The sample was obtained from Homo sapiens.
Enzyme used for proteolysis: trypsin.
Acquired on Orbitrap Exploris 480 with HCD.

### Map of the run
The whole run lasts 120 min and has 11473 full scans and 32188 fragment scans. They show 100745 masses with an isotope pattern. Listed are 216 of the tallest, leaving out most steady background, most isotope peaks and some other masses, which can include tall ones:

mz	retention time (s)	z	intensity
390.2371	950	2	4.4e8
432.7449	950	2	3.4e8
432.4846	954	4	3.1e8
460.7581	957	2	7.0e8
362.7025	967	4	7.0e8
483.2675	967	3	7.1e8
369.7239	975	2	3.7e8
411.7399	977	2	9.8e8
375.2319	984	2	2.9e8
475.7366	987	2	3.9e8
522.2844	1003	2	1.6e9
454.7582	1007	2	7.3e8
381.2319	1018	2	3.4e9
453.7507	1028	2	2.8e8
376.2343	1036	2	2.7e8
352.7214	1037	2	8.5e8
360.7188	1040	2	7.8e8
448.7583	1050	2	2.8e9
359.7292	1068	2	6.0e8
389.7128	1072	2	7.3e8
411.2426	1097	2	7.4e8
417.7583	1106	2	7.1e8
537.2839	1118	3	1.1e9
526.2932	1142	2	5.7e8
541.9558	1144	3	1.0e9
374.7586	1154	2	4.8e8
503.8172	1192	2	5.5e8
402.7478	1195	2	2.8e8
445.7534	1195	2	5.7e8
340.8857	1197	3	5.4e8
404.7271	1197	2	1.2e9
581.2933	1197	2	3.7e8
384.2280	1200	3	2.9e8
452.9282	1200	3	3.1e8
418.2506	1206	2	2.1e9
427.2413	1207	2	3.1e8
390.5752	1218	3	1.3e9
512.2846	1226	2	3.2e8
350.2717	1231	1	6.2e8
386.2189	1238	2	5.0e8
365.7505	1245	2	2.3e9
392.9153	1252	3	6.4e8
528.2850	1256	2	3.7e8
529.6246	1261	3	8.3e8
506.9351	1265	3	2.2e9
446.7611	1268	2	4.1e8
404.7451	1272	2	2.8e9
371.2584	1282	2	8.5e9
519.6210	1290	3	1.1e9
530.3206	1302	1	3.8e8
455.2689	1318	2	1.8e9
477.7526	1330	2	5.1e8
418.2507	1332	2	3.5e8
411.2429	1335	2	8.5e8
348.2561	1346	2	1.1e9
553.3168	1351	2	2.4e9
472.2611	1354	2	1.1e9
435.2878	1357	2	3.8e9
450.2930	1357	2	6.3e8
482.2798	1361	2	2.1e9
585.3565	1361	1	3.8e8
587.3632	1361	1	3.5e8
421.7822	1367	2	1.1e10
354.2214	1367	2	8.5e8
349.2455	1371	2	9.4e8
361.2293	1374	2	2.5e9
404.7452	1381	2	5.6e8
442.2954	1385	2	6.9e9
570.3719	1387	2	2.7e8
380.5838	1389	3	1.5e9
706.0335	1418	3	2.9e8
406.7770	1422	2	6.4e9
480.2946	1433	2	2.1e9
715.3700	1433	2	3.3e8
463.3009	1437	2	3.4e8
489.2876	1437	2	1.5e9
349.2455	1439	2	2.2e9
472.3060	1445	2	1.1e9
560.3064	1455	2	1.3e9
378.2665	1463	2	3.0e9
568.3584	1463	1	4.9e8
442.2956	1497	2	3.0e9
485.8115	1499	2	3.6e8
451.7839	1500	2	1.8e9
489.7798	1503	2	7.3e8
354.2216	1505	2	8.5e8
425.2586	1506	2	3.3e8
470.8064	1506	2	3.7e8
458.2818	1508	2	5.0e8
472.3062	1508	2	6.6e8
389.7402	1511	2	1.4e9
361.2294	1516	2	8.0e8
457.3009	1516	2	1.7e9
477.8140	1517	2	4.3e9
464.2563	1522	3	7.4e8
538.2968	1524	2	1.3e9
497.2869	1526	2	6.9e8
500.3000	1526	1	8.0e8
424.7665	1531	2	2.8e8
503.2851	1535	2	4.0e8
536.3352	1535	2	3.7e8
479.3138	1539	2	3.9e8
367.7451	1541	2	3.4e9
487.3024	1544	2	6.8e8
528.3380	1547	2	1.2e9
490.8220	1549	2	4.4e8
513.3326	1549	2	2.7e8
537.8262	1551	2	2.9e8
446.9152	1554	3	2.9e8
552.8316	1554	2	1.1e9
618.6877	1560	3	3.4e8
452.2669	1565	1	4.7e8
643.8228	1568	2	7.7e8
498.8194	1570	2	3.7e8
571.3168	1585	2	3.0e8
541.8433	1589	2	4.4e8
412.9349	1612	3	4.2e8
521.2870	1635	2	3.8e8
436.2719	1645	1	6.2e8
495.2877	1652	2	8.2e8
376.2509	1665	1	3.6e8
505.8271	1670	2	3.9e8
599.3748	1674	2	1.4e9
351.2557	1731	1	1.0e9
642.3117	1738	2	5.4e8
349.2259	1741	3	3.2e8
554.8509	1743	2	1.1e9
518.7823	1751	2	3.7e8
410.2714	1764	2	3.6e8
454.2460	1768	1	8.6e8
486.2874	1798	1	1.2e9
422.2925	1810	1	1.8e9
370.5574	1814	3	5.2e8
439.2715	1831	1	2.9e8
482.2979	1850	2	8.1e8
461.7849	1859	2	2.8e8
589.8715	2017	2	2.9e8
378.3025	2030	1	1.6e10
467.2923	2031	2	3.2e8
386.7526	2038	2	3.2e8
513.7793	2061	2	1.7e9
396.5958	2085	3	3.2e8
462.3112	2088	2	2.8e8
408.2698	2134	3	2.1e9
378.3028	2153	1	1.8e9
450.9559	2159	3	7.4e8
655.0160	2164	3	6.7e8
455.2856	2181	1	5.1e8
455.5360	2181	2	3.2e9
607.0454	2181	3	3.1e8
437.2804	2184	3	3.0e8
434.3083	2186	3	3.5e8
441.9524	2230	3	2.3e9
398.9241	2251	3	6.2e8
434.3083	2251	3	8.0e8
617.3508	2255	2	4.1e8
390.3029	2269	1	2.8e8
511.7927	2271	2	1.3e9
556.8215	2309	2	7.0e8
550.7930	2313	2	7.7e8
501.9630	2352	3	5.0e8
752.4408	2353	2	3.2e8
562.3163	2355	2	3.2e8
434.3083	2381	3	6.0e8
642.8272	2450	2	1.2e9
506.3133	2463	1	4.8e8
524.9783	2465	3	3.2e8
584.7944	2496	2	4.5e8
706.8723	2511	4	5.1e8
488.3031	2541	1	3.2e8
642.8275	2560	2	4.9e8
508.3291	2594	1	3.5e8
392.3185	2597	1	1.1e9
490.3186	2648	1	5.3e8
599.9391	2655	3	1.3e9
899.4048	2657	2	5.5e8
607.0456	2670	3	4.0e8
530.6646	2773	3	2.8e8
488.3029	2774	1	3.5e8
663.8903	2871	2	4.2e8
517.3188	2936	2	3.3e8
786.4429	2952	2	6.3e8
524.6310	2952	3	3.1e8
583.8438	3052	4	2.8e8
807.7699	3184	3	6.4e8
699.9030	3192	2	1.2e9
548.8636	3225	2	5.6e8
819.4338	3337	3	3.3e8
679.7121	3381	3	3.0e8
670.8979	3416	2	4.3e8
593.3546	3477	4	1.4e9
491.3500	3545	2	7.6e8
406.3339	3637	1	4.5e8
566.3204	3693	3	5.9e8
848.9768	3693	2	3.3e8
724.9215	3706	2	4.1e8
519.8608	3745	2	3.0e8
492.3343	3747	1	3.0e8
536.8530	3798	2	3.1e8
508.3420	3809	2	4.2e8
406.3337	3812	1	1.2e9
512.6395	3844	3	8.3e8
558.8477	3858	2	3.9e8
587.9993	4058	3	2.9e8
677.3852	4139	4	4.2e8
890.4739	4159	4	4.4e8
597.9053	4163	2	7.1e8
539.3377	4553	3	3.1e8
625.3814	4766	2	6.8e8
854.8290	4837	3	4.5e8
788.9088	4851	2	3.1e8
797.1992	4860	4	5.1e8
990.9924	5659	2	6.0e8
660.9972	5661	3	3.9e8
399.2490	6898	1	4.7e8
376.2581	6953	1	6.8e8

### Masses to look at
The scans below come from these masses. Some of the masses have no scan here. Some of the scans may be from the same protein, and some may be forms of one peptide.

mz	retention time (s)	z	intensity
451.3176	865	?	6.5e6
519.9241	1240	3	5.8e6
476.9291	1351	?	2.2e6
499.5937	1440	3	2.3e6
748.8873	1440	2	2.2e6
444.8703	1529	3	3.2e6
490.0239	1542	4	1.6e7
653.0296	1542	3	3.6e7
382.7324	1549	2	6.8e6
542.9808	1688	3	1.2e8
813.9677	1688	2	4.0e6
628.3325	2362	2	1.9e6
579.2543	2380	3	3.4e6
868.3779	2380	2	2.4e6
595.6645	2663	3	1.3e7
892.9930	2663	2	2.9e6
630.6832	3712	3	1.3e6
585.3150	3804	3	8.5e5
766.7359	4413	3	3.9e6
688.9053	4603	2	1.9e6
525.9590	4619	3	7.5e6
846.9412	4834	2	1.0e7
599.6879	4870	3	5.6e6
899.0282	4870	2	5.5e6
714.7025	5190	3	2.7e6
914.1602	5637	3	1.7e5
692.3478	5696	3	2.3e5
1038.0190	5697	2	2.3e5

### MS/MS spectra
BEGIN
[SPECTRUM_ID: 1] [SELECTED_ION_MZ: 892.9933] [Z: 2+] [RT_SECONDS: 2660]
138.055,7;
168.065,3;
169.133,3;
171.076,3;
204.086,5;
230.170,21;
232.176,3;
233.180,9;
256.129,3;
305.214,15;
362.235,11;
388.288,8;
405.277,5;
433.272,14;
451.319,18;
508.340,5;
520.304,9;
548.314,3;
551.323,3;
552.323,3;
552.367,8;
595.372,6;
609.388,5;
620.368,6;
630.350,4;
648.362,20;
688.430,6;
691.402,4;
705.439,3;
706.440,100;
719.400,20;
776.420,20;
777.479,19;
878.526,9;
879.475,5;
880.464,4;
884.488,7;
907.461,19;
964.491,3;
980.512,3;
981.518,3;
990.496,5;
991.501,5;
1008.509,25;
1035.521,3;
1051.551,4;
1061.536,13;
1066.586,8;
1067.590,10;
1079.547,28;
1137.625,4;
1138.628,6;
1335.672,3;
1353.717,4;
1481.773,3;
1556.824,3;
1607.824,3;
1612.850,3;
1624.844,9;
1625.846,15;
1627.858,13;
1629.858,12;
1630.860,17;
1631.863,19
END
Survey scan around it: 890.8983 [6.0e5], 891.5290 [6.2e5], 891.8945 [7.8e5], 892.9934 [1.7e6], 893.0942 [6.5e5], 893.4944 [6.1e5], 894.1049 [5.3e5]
Interpreted peaks:
451.319: y1 +K[+304.2071]
552.367: y2 +T
609.388: y3 +G
706.440: y4 +P
777.479: y5 +A
878.526: y6 +T
1066.586: y8 +GM
1137.625: y9 +A
362.235: b1 +[+304.2071]-G
433.272: b2 +A
520.304: b3 +S
648.362: b4 +Q
719.400: b5 +A
776.420: b6 +G
907.461: b7 +M
1008.509: b8 +T
1079.547: b9 +A
688.430: y4-18
630.350: b4-18
990.496: b8-18
1061.536: b9-18
405.277: a2
620.368: a4
691.402: a5
980.512: a8
1051.551: a9
884.488: precursor-17(2+)
256.129: int PGT
305.214: intact tag
981.518: a8 13C
991.501: b8-18 13C
1067.590: y8 13C
Peptide call: [+304.2071]-GASQAGMTAPGTK[+304.2071] (confidence 99%)
Protein: Calponin-1 (CNN1, P51911)

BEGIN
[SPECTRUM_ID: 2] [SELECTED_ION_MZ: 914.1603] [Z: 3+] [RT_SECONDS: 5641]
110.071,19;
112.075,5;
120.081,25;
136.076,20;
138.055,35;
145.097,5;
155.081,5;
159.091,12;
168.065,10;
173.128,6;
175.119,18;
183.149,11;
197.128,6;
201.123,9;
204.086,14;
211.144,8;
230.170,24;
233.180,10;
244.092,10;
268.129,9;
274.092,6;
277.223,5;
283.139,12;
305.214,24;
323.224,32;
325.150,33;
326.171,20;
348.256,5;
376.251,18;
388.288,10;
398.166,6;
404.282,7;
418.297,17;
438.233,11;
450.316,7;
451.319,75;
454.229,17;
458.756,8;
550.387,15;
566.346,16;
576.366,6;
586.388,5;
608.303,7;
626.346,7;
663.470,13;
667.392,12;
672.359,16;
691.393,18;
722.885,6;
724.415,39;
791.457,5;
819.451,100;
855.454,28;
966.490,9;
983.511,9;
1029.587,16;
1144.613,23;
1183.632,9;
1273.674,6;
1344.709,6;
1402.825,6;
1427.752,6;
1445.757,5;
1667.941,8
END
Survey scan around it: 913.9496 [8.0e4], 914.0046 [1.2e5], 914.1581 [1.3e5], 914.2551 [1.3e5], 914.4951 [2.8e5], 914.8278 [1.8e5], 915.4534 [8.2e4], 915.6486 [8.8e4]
Interpreted peaks:
451.319: y1 +K[+304.2071]
566.346: y2 +N[+0.9840]
667.392: y3 +T
724.415: y4 +G
855.454: y5 +M
983.511: y6 +Q
1183.632: y8 +SL
418.297: b1 +[+304.2071]-L
576.366: b3 +GT
691.393: b4 +D
819.451: b5 +Q
1029.587: b7 +PL
1144.613: b8 +D
966.490: y6-17
791.457: a5
326.171: int PLD
454.229: int DQPL
305.214: intact tag
Peptide call: [+304.2071]-LGTDQPLDQATISLQMGTN[+0.9840]K[+304.2071] (confidence 99%)
Protein: Calponin-1 (CNN1, P51911)

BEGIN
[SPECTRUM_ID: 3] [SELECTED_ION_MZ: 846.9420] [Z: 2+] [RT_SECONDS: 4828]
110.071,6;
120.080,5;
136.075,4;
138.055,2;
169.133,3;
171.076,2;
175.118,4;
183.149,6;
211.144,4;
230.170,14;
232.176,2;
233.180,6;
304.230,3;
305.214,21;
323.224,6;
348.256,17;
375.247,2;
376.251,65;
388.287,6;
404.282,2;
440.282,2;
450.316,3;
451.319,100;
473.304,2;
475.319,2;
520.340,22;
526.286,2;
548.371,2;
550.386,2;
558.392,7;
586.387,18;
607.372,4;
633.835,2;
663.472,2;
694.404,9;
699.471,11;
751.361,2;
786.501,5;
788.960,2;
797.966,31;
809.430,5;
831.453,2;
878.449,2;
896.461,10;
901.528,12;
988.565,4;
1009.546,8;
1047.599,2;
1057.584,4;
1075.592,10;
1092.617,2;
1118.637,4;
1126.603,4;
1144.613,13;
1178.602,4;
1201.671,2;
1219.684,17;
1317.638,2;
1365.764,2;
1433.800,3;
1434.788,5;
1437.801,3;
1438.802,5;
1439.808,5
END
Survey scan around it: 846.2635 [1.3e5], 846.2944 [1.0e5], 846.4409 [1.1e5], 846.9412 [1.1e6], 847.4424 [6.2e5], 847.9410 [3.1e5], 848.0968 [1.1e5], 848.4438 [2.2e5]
Interpreted peaks: -
Peptide call: no confident match

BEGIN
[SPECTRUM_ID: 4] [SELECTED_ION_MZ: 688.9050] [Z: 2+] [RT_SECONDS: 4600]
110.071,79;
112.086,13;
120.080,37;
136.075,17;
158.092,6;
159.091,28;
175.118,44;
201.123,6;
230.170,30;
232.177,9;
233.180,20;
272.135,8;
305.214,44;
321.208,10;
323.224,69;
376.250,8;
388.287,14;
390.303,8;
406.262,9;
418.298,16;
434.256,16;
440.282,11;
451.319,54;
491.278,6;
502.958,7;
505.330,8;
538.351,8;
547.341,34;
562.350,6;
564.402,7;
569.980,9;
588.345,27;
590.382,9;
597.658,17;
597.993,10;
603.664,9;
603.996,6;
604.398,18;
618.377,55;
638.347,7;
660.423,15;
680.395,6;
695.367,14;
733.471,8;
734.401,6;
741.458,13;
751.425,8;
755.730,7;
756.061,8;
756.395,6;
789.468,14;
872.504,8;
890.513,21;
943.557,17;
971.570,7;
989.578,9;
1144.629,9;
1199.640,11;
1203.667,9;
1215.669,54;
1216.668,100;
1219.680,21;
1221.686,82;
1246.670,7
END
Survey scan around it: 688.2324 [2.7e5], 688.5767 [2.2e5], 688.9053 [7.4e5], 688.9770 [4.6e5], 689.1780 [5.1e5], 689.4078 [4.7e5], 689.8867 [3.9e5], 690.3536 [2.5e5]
Interpreted peaks:
175.118: y1 +R
588.345: y5
943.557: y8 +LLE
434.256: b1 +[+304.2071]-E
547.341: b2 +L
660.423: b3 +L
789.468: b4 +E
890.513: b5 +T
989.578: b6 +V
158.092: y1-17
272.135: y2-17
872.504: b5-18
971.570: b6-18
406.262: a1
680.395: precursor-17(2+)
112.086: R-17 immonium
305.214: intact tag
Peptide call: [+304.2071]-ELLETVVNR (confidence 99%)
Protein: Apolipoprotein C-IV (APOC4, P55056)

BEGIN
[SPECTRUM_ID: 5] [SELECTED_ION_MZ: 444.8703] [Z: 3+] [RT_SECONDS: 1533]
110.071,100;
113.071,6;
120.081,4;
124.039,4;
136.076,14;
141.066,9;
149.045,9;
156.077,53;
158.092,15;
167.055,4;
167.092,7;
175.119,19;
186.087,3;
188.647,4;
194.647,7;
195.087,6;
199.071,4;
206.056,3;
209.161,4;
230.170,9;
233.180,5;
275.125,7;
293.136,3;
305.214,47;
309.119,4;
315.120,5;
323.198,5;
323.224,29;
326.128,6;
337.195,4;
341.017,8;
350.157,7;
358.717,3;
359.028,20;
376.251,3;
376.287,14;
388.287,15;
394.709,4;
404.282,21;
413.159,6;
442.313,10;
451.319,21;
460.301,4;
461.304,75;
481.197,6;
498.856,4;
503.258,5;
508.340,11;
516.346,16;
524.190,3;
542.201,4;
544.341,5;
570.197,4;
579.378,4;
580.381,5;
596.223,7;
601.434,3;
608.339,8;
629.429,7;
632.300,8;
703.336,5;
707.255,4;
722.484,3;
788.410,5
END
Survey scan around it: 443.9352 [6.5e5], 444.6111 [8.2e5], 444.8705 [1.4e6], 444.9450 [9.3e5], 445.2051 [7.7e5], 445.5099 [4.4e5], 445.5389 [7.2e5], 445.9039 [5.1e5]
Interpreted peaks:
156.077: y1 +H
293.136: y2 +H
350.157: y3 +G
481.197: y4 +M
596.223: y5 +D
404.282: b1 +[+304.2071]-V
461.304: b2 +G
608.339: b3 +M[+15.9949]
275.125: y2-18
707.255: y6-18
544.341: b3-64
788.410: b5-64
376.287: a1
167.092: int GH-28
195.087: int GH
326.128: int MGH
110.071: H immonium
305.214: intact tag
Peptide call: [+304.2071]-VGM[+15.9949]EDMGHH (confidence 99%)
Protein: Tubulointerstitial nephritis antigen-like (TINAGL1, Q9GZM7)

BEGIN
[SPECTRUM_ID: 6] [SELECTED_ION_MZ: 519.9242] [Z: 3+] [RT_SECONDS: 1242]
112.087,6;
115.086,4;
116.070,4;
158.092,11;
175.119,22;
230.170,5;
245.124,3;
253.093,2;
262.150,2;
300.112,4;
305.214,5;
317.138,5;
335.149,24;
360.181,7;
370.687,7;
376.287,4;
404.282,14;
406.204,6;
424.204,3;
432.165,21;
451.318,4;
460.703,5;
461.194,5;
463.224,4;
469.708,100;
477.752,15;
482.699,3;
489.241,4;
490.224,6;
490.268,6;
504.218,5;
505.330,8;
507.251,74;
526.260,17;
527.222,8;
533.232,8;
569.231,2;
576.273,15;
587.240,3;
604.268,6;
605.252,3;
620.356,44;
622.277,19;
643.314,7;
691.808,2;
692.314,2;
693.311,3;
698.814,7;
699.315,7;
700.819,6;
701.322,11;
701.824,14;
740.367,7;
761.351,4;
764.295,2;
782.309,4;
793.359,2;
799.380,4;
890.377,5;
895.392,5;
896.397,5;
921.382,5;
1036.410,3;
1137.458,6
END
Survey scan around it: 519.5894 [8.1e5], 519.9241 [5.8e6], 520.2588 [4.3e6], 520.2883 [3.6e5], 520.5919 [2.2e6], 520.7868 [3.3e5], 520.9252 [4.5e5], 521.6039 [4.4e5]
Interpreted peaks:
175.119: y1 +R
262.150: y2 +S
406.204: y4 +GS
507.251: y5 +T
622.277: y6 +D
469.708: y8(2+) +C[+57.0215]R
527.222: y9(2+) +D
404.282: b1 +[+304.2071]-V
505.330: b2 +T
620.356: b3 +D
526.260: b6(2+) +C[+57.0215]RD
158.092: y1-17
245.124: y2-17
489.241: y5-18
490.224: y5-17
604.268: y6-18
605.252: y6-17
761.351: y7-17
921.382: y8-17
460.703: y8-18(2+)
461.194: y8-17(2+)
1036.410: y9-17
1137.458: y10-17
569.231: y10-17(2+)
376.287: a1
317.138: int C[+57.0215]R
432.165: int DC[+57.0215]R
112.087: R-17 immonium
305.214: intact tag
Peptide call: [+304.2071]-VTDC[+57.0215]RDTGSSR (confidence 99%)
Protein: Ribonuclease 4 (RNASE4, P34096)

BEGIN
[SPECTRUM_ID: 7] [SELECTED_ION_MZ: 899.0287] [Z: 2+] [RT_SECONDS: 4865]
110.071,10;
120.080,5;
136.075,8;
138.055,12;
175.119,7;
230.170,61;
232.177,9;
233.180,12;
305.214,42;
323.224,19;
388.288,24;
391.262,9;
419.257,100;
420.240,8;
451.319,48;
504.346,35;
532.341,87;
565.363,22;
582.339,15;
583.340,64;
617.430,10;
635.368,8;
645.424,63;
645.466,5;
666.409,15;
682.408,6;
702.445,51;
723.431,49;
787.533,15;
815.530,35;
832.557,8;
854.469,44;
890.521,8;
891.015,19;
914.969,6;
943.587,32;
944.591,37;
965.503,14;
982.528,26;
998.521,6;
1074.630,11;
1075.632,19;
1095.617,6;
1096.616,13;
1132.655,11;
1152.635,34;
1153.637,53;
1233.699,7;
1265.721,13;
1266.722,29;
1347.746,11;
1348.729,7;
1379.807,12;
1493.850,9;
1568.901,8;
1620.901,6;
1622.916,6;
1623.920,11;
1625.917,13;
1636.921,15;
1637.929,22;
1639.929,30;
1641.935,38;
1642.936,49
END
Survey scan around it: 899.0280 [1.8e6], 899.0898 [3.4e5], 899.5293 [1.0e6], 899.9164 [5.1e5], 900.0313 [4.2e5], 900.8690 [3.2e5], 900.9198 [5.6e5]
Interpreted peaks:
451.319: y1 +K[+304.2071]
565.363: y2 +N
666.409: y3 +T
723.431: y4 +G
854.469: y5 +M
982.528: y6 +Q
1095.617: y7 +L
1152.635: y8 +G
1265.721: y9 +I
419.257: b1 +[+304.2071]-N
532.341: b2 +I
645.424: b3 +I
702.445: b4 +G
815.530: b5 +L
943.587: b6 +Q
1074.630: b7 +M
965.503: y6-17
391.262: a1
504.346: a2
617.430: a3
787.533: a5
890.521: precursor-17(2+)
305.214: intact tag
944.591: b6 13C
Peptide call: [+304.2071]-NIIGLQMGTNK[+304.2071] (confidence 99%)
Protein: Calponin-1 (CNN1, P51911)

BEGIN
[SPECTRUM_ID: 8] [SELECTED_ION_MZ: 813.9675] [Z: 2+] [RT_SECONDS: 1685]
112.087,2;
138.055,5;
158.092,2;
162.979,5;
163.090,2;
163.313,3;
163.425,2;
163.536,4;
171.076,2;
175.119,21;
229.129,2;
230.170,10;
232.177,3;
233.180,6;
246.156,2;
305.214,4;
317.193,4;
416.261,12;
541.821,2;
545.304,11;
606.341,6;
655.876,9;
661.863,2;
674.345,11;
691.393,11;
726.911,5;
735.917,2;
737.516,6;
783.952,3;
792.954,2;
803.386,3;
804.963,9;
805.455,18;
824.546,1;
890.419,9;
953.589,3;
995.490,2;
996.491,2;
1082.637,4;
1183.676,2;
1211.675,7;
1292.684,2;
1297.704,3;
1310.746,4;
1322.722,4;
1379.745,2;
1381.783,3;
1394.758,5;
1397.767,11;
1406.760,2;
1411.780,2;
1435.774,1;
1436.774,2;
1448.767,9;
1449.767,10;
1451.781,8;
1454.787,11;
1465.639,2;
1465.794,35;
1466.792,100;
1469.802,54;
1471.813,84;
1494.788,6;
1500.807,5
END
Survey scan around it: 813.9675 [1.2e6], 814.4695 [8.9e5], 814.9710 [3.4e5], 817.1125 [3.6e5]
Interpreted peaks:
175.119: y1 +R
246.156: y2 +A
317.193: y3 +A
416.261: y4 +V
545.304: y5 +E
674.345: y6 +E
803.386: y7 +E
890.419: y8 +S
737.516: b1 +[+304.2071]-K[+304.2071]
824.546: b2 +S
953.589: b3 +E
1082.637: b4 +E
541.821: b4(2+)
1211.675: b5 +E
606.341: b5(2+)
1310.746: b6 +V
655.876: b6(2+)
1381.783: b7 +A
691.393: b7(2+)
726.911: b8(2+) +A
158.092: y1-17
229.129: y2-17
1183.676: a5
804.963: precursor-18(2+)
805.455: precursor-17(2+)
112.087: R-17 immonium
305.214: intact tag
Peptide call: [+304.2071]-K[+304.2071]SEEEVAAR (confidence 99%)
Protein: Lactotransferrin (LTF, P02788)

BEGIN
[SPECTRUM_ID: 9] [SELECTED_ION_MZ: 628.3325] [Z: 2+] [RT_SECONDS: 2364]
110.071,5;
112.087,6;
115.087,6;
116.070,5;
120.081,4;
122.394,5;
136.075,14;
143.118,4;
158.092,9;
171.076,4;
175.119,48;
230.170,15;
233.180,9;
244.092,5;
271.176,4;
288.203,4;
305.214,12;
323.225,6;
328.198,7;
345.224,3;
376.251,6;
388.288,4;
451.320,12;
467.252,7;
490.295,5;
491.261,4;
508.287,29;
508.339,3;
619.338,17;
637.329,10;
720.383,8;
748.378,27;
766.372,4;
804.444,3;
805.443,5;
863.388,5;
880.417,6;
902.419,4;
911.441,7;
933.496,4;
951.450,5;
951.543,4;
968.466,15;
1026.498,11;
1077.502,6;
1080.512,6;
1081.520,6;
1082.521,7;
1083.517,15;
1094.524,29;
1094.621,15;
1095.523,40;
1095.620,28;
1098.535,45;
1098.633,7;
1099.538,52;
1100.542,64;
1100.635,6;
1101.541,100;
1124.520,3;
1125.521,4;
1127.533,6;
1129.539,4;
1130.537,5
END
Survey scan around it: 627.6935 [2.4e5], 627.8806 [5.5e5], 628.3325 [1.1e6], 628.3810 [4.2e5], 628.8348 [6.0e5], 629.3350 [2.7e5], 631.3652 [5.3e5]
Interpreted peaks:
175.119: y1 +R
288.203: y2 +L
345.224: y3 +G
508.287: y4 +Y
637.329: y5 +E
766.372: y6 +E
880.417: y7 +N
376.251: b1 +[+304.2071]-A
490.295: b2 +N
619.338: b3 +E
748.378: b4 +E
911.441: b5 +Y
968.466: b6 +G
158.092: y1-17
271.176: y2-17
328.198: y3-17
491.261: y4-17
863.388: y7-17
720.383: a4
112.087: R-17 immonium
136.075: Y immonium
305.214: intact tag
Peptide call: [+304.2071]-ANEEYGLR (confidence 99%)
Protein: Tight junction protein 2 (TJP2, Q9UDY2)

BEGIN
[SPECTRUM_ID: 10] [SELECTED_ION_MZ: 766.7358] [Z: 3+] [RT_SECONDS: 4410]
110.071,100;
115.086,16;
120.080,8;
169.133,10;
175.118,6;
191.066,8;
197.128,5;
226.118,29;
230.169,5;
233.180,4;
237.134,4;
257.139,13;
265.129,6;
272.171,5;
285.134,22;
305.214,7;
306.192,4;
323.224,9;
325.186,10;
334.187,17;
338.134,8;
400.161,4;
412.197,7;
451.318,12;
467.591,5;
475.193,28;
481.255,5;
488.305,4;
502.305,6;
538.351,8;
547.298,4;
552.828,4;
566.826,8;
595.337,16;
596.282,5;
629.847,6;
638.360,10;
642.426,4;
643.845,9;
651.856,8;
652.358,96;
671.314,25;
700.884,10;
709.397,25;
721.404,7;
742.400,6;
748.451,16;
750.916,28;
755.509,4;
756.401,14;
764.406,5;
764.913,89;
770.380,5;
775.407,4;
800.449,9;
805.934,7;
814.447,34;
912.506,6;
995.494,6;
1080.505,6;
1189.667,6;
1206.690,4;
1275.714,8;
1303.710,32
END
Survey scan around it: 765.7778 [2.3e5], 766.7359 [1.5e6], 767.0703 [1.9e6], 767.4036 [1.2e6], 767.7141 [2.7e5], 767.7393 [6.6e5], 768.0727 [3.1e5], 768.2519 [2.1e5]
Interpreted peaks:
191.066: y2 +DG
338.134: y3 +F
475.193: y4 +H
671.314: y6 +PV
770.380: y7 +V
995.494: y9 +PQ
502.305: b6(2+)
566.826: b7(2+) +E
1189.667: b8 +G
595.337: b8(2+)
1303.710: b9 +N
652.358: b9(2+)
700.884: b10(2+) +P
764.913: b11(2+) +Q
814.447: b12(2+) +V
912.506: b14(2+) +PV
642.426: b3-17
755.509: b4-17
643.845: b9-17(2+)
756.401: b11-17(2+)
805.934: b12-17(2+)
1275.714: a9
169.133: int VP-28
197.128: int VP
226.118: int PQ
237.134: int VH
257.139: int HF-28
285.134: int HF
325.186: int PQV
334.187: int PVH
400.161: int HFD
481.255: int PVHF
596.282: int PVHFD
110.071: H immonium
120.080: F immonium
305.214: intact tag
Peptide call: [+304.2071]-RVVIAC[+57.0215]EGNPQVPVHFDG (confidence 99%)
Protein: Ribonuclease 4 (RNASE4, P34096)

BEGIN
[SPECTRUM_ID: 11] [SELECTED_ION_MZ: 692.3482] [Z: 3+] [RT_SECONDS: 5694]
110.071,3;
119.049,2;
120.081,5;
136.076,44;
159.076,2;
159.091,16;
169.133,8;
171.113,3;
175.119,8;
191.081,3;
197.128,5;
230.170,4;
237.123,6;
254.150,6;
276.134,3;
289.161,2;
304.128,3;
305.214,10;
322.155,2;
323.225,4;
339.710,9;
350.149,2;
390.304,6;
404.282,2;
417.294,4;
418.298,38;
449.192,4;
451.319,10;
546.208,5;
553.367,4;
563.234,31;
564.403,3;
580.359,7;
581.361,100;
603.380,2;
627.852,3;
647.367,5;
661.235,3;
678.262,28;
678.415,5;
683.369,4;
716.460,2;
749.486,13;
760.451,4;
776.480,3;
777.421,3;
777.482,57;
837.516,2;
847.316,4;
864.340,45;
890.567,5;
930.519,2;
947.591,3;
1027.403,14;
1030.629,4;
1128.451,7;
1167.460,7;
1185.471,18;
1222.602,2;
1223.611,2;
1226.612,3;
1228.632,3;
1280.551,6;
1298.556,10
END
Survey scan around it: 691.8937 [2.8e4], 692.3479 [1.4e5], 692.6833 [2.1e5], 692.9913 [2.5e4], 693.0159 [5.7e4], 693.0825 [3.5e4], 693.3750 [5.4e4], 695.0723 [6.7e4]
Interpreted peaks:
175.119: y1 +R
289.161: y2 +N
449.192: y3 +C[+57.0215]
563.234: y4 +N
678.262: y5 +D
864.340: y6 +W
1027.403: y7 +Y
1128.451: y8 +T
1185.471: y9 +G
1298.556: y10 +L
418.298: b1 +[+304.2071]-I
581.361: b2 +Y
678.415: b3 +P
777.482: b4 +V
890.567: b5 +L
947.591: b6 +G
546.208: y4-17
661.235: y5-17
847.316: y6-17
1167.460: y9-18
1280.551: y10-18
1030.629: b7-18
390.304: a1
553.367: a2
749.486: a4
159.076: int GT
169.133: int PV-28
171.113: int LG
197.128: int PV
322.155: int YW-28
350.149: int YW
136.076: Y immonium
159.091: W immonium
305.214: intact tag
Peptide call: [+304.2071]-IYPVLGTYWDNC[+57.0215]NR (confidence 99%)
Protein: Tubulointerstitial nephritis antigen-like (TINAGL1, Q9GZM7)

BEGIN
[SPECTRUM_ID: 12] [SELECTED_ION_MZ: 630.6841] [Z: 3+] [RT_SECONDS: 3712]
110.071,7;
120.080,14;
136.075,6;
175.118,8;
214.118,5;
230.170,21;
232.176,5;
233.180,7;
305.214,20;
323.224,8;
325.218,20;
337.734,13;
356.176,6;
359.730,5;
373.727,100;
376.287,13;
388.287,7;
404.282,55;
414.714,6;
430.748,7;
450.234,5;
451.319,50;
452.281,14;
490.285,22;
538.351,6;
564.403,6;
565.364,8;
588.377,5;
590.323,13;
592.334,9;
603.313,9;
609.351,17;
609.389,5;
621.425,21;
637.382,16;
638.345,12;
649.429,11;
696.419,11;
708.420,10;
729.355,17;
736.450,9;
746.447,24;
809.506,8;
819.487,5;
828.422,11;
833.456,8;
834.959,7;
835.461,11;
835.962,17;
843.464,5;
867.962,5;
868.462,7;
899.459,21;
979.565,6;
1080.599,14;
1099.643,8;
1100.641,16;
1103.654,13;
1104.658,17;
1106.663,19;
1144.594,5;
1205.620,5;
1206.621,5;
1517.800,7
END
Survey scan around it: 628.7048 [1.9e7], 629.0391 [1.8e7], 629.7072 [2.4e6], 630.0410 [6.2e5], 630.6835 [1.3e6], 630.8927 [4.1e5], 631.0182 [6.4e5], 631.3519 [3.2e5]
Interpreted peaks:
451.319: y1 +K[+304.2071]
564.403: y2 +L
621.425: y3 +G
736.450: y4 +D
1144.594: y7 +NFM[+15.9949]
746.447: b4
373.727: b4(2+)
430.748: b5(2+) +N
819.487: y5-64
1080.599: y7-64
843.464: b5-17
1205.620: b8-64
609.351: precursor-64(3+)
120.080: F immonium
305.214: intact tag
1206.621: b8-64 13C
Peptide call: [+304.2071]-RIGN[+0.9840]NFM[+15.9949]DGLK[+304.2071] (confidence 98%)
Protein: Calponin-1 (CNN1, P51911)

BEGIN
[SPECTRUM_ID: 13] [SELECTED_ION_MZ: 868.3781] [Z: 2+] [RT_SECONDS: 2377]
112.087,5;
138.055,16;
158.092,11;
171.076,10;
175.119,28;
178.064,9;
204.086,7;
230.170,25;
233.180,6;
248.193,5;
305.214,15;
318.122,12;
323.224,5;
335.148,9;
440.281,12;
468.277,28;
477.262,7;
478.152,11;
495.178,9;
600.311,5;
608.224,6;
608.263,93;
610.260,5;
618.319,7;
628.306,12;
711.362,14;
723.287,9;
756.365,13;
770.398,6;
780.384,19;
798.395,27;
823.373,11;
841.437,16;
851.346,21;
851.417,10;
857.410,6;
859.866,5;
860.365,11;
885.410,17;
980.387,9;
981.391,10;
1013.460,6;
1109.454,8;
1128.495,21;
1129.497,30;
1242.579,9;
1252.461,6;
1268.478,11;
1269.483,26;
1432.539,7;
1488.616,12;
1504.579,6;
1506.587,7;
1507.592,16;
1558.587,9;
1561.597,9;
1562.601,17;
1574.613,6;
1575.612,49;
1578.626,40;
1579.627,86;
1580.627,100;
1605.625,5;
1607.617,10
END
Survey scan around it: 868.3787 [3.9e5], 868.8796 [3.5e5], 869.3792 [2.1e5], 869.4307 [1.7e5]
Interpreted peaks:
175.119: y1 +R
335.148: y2 +C[+57.0215]
495.178: y3 +C[+57.0215]
608.263: y4 +L
723.287: y5 +D
851.346: y6 +Q
980.387: y7 +E
1268.478: y9 +C[+57.0215]Q
468.277: b1 +[+304.2071]-Y
628.306: b2 +C[+57.0215]
756.365: b3 +Q
885.410: b4 +E
1013.460: b5 +Q
1128.495: b6 +D
158.092: y1-17
318.122: y2-17
478.152: y3-17
440.281: a1
600.311: a2
857.410: a4
859.866: precursor-17(2+)
112.087: R-17 immonium
305.214: intact tag
981.391: y7 13C
Peptide call: [+304.2071]-YC[+57.0215]QEQDLC[+57.0215]C[+57.0215]R (confidence 99%)
Protein: Tubulointerstitial nephritis antigen-like (TINAGL1, Q9GZM7)

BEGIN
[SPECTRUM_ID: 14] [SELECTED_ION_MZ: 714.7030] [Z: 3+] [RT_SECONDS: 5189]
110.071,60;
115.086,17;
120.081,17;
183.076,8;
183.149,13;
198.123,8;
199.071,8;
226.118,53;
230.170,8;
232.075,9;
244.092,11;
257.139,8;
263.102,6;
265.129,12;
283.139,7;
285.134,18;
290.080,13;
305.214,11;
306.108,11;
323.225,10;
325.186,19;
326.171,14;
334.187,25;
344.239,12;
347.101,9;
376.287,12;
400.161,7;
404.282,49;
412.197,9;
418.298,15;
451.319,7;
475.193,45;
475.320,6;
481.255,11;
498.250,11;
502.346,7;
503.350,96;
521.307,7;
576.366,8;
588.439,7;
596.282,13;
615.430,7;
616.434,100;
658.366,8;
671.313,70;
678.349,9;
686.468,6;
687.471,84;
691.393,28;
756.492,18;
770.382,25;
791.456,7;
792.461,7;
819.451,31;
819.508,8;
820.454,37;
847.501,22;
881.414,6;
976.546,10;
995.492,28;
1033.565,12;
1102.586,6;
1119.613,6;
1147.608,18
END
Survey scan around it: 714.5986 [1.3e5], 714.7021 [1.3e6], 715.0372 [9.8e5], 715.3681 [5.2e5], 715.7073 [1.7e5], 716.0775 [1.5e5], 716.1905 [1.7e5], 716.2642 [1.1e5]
Against scan 10, the neutral mass is about 156.10 Da lighter. Recurring here: scan 10's y4, y6, y7 and y9. Moved by the same mass: that scan's b8 to 1033.565 (b7 here), b9 to 1147.608 (b8 here).
Interpreted peaks:
475.193: y4
671.313: y6 +PV
770.382: y7 +V
995.492: y9 +PQ
498.250: y9(2+)
404.282: b1 +[+304.2071]-V
503.350: b2 +V
616.434: b3 +I
687.471: b4 +A
847.501: b5 +C[+57.0215]
976.546: b6 +E
1033.565: b7 +G
1147.608: b8 +N
881.414: y8-17
376.287: a1
588.439: a3
819.508: a5
1119.613: a8
198.123: int PQ-28
226.118: int PQ
232.075: int AC[+57.0215]
257.139: int HF-28
263.102: int FD
285.134: int HF
290.080: int C[+57.0215]E
325.186: int PQV
334.187: int PVH
347.101: int C[+57.0215]EG
400.161: int HFD
481.255: int PVHF
521.307: int PQVPV
596.282: int PVHFD
658.366: int PQVPVH
110.071: H immonium
120.081: F immonium
305.214: intact tag
Peptide call: [+304.2071]-VVIAC[+57.0215]EGNPQVPVHFDG (confidence 99%)
Protein: Ribonuclease 4 (RNASE4, P34096)

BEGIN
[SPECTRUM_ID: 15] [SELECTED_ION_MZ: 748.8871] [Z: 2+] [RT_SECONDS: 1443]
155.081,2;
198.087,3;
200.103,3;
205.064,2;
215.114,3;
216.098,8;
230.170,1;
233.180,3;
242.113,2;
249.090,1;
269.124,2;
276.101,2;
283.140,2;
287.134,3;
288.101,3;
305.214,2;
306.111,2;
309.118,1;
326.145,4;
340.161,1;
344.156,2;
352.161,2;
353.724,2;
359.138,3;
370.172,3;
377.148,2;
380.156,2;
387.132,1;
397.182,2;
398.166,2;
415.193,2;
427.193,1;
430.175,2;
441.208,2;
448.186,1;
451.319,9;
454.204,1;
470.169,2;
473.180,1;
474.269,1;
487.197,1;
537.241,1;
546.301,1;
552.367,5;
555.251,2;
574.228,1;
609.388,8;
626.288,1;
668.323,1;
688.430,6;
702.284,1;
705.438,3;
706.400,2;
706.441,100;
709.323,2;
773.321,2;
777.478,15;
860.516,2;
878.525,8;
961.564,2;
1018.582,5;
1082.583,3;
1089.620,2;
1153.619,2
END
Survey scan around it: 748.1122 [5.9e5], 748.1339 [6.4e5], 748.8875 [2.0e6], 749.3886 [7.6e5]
Relative to scan 1, this peptide measures about 288.21 Da lighter. The peaks in common include that scan's y1, y2, y3, y4, y5 and y6.
Interpreted peaks:
451.319: y1 +K[+304.2071]
552.367: y2 +T
609.388: y3 +G
706.441: y4 +P
777.478: y5 +A
878.525: y6 +T
1082.583: y8 +GM[+15.9949]
1153.619: y9 +A
216.098: b3 +GAS
344.156: b4 +Q
415.193: b5 +A
688.430: y4-18
860.516: y6-18
961.564: y7-64
1018.582: y8-64
1089.620: y9-64
198.087: b3-18
326.145: b4-18
397.182: b5-18
398.166: b5-17
454.204: b6-18
555.251: b7-64
702.284: b8-18
773.321: b9-18
155.081: int PG
200.103: int QA
205.064: int GM[+15.9949]
249.090: int M[+15.9949]T
269.124: int ASQ-18
276.101: int AGM[+15.9949]
287.134: int ASQ
288.101: int GM[+15.9949]T-18
306.111: int GM[+15.9949]T
377.148: int AGM[+15.9949]T
305.214: intact tag
Peptide call: GASQAGM[+15.9949]TAPGTK[+304.2071] (confidence 99%)
Protein: Calponin-1 (CNN1, P51911)

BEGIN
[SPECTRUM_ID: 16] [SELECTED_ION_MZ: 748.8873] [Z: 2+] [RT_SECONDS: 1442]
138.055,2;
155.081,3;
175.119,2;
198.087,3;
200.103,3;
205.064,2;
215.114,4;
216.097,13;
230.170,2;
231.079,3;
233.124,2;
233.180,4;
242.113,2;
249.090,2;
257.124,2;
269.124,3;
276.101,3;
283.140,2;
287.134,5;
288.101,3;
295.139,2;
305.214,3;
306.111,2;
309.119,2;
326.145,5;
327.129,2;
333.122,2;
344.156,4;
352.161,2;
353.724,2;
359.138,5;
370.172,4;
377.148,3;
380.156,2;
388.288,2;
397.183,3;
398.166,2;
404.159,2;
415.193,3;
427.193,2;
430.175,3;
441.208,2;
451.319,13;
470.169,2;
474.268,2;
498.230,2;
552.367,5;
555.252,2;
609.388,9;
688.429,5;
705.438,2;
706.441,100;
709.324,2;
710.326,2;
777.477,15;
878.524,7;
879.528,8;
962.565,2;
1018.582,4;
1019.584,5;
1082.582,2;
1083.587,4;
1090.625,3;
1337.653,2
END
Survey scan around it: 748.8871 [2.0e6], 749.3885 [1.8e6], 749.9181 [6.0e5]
Same precursor as scan 15 and at about the same time. The peaks in common include scan 15's b5, y1, y2, y3, y4, y5, y6 and y8.
Interpreted peaks:
451.319: y1 +K[+304.2071]
552.367: y2 +T
609.388: y3 +G
706.441: y4 +P
777.477: y5 +A
878.524: y6 +T
1082.582: y8 +GM[+15.9949]
216.097: b3 +GAS
344.156: b4 +Q
415.193: b5 +A
688.429: y4-18
1018.582: y8-64
198.087: b3-18
326.145: b4-18
327.129: b4-17
397.183: b5-18
398.166: b5-17
555.252: b7-64
155.081: int PG
200.103: int QA
205.064: int GM[+15.9949]
231.079: int M[+15.9949]T-18
249.090: int M[+15.9949]T
257.124: int QAG
269.124: int ASQ-18
276.101: int AGM[+15.9949]
287.134: int ASQ
288.101: int GM[+15.9949]T-18
306.111: int GM[+15.9949]T
377.148: int AGM[+15.9949]T
404.159: int QAGM[+15.9949]
305.214: intact tag
Peptide call: GASQAGM[+15.9949]TAPGTK[+304.2071] (confidence 99%)
Protein: Calponin-1 (CNN1, P51911)

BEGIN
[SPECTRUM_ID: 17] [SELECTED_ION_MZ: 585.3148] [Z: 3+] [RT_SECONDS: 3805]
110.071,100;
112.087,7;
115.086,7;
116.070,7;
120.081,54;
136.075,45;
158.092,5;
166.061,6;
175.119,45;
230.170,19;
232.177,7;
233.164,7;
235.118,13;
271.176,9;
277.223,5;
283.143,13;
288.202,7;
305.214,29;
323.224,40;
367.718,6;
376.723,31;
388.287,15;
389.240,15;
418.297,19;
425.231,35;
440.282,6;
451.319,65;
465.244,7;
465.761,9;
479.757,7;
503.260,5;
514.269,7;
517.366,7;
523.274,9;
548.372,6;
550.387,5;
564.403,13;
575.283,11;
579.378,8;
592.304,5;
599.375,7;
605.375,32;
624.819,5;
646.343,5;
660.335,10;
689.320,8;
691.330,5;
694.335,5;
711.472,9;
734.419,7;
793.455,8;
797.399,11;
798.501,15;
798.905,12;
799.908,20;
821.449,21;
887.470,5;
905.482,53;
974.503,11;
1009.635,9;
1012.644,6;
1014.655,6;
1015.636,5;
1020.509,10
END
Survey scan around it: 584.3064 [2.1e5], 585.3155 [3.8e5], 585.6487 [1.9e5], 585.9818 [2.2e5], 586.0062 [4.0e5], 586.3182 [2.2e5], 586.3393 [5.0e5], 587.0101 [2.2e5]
Interpreted peaks:
175.119: y1 +R
288.202: y2 +I
605.375: y5 +VAF
905.482: y9
1020.509: y10 +D
465.244: b1 +[+304.2071]-C[+57.0215]
367.718: b3(2+) +LR
425.231: b4(2+) +D
575.283: b8(2+)
624.819: b9(2+) +V
660.335: b10(2+) +A
158.092: y1-17
271.176: y2-17
887.470: y9-18
112.087: R-17 immonium
120.081: F immonium
305.214: intact tag
Peptide call: [+304.2071]-C[+57.0215]LRDGAGDVAFIR (confidence 99%)
Protein: Lactotransferrin (LTF, P02788)

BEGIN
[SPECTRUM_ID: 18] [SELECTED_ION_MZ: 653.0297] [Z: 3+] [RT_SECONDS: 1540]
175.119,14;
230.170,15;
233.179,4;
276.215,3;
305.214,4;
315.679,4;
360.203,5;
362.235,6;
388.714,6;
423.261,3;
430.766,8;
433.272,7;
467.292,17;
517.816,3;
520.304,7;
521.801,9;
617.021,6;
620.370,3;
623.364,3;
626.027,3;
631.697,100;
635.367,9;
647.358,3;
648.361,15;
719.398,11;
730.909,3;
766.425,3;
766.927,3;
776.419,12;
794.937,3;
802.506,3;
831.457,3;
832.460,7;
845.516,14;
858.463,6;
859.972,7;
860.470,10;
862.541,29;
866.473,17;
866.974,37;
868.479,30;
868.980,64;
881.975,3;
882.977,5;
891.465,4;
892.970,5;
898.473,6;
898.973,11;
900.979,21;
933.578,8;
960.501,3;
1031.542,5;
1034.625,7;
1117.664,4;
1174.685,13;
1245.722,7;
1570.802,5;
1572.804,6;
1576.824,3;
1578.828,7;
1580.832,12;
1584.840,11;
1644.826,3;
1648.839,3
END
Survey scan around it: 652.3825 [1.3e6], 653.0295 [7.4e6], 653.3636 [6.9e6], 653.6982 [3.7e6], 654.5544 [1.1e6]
Compared with scan 1, this peptide measures about 172.10 Da heavier. The peaks in common include scan 1's b1, b2, b3, b4, b5 and b6.
Interpreted peaks:
175.119: y1 +R
862.541: y5
933.578: y6 +A
467.292: y6(2+)
1034.625: y7 +T
517.816: y7(2+)
362.235: b1 +[+304.2071]-G
433.272: b2 +A
520.304: b3 +S
648.361: b4 +Q
719.398: b5 +A
776.419: b6 +G
845.516: y5-17
423.261: y5-17(2+)
1117.664: y8-64
1174.685: y9-64
1245.722: y10-64
1578.828: y13-17
960.501: b8-64
1031.542: b9-64
882.977: b13-18(2+)
620.370: a4
631.697: precursor-64(3+)
647.358: precursor-17(3+)
305.214: intact tag
Peptide call: [+304.2071]-GASQAGM[+15.9949]TAPGTK[+304.2071]R (confidence 99%)
Protein: Calponin-1 (CNN1, P51911)

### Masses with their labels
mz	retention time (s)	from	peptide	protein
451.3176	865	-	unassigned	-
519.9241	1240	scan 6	[+304.2071]-VTDC[+57.0215]RDTGSSR	RNASE4
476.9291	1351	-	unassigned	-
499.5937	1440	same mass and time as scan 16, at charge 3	GASQAGM[+15.9949]TAPGTK[+304.2071]	CNN1
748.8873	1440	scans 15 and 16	GASQAGM[+15.9949]TAPGTK[+304.2071]	CNN1
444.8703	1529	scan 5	[+304.2071]-VGM[+15.9949]EDMGHH	TINAGL1
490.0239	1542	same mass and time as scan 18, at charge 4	[+304.2071]-GASQAGM[+15.9949]TAPGTK[+304.2071]R	CNN1
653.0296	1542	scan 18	[+304.2071]-GASQAGM[+15.9949]TAPGTK[+304.2071]R	CNN1
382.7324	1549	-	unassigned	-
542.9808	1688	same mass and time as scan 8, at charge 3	[+304.2071]-K[+304.2071]SEEEVAAR	LTF
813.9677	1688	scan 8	[+304.2071]-K[+304.2071]SEEEVAAR	LTF
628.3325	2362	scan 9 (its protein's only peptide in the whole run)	[+304.2071]-ANEEYGLR	TJP2 (rests on one peptide)
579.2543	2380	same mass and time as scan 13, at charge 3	[+304.2071]-YC[+57.0215]QEQDLC[+57.0215]C[+57.0215]R	TINAGL1
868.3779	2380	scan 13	[+304.2071]-YC[+57.0215]QEQDLC[+57.0215]C[+57.0215]R	TINAGL1
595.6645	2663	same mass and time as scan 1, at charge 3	[+304.2071]-GASQAGMTAPGTK[+304.2071]	CNN1
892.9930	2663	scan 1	[+304.2071]-GASQAGMTAPGTK[+304.2071]	CNN1
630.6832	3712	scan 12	[+304.2071]-RIGN[+0.9840]NFM[+15.9949]DGLK[+304.2071]	CNN1
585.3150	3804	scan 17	[+304.2071]-C[+57.0215]LRDGAGDVAFIR	LTF
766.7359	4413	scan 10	[+304.2071]-RVVIAC[+57.0215]EGNPQVPVHFDG	RNASE4
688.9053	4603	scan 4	[+304.2071]-ELLETVVNR	APOC4
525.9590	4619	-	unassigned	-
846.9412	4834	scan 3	unassigned	-
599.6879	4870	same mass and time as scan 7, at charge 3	[+304.2071]-NIIGLQMGTNK[+304.2071]	CNN1
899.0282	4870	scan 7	[+304.2071]-NIIGLQMGTNK[+304.2071]	CNN1
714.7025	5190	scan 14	[+304.2071]-VVIAC[+57.0215]EGNPQVPVHFDG	RNASE4
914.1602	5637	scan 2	[+304.2071]-LGTDQPLDQATISLQMGTN[+0.9840]K[+304.2071]	CNN1
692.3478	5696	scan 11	[+304.2071]-IYPVLGTYWDNC[+57.0215]NR	TINAGL1
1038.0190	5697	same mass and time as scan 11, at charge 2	[+304.2071]-IYPVLGTYWDNC[+57.0215]NR	TINAGL1

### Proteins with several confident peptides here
- Scans 1, 2, 7, 12, 15, 16 and 18: 5 peptides of Calponin-1 (CNN1, P51911). These scans cover residues 45-55, 162-172 and 193-226 of its 297 residues.
- Scans 5, 11 and 13: 3 peptides of Tubulointerstitial nephritis antigen-like (TINAGL1, Q9GZM7). These scans cover residues 47-56, 111-124 and 459-467 of its 467 residues.
- Scans 6, 10 and 14: 3 peptides of Ribonuclease 4 (RNASE4, P34096). These scans cover residues 106-116 and 130-147 of its 147 residues.
- Scans 8 and 17: 2 peptides of Lactotransferrin (LTF, P02788). These scans cover residues 217-229 and 352-360 of its 710 residues.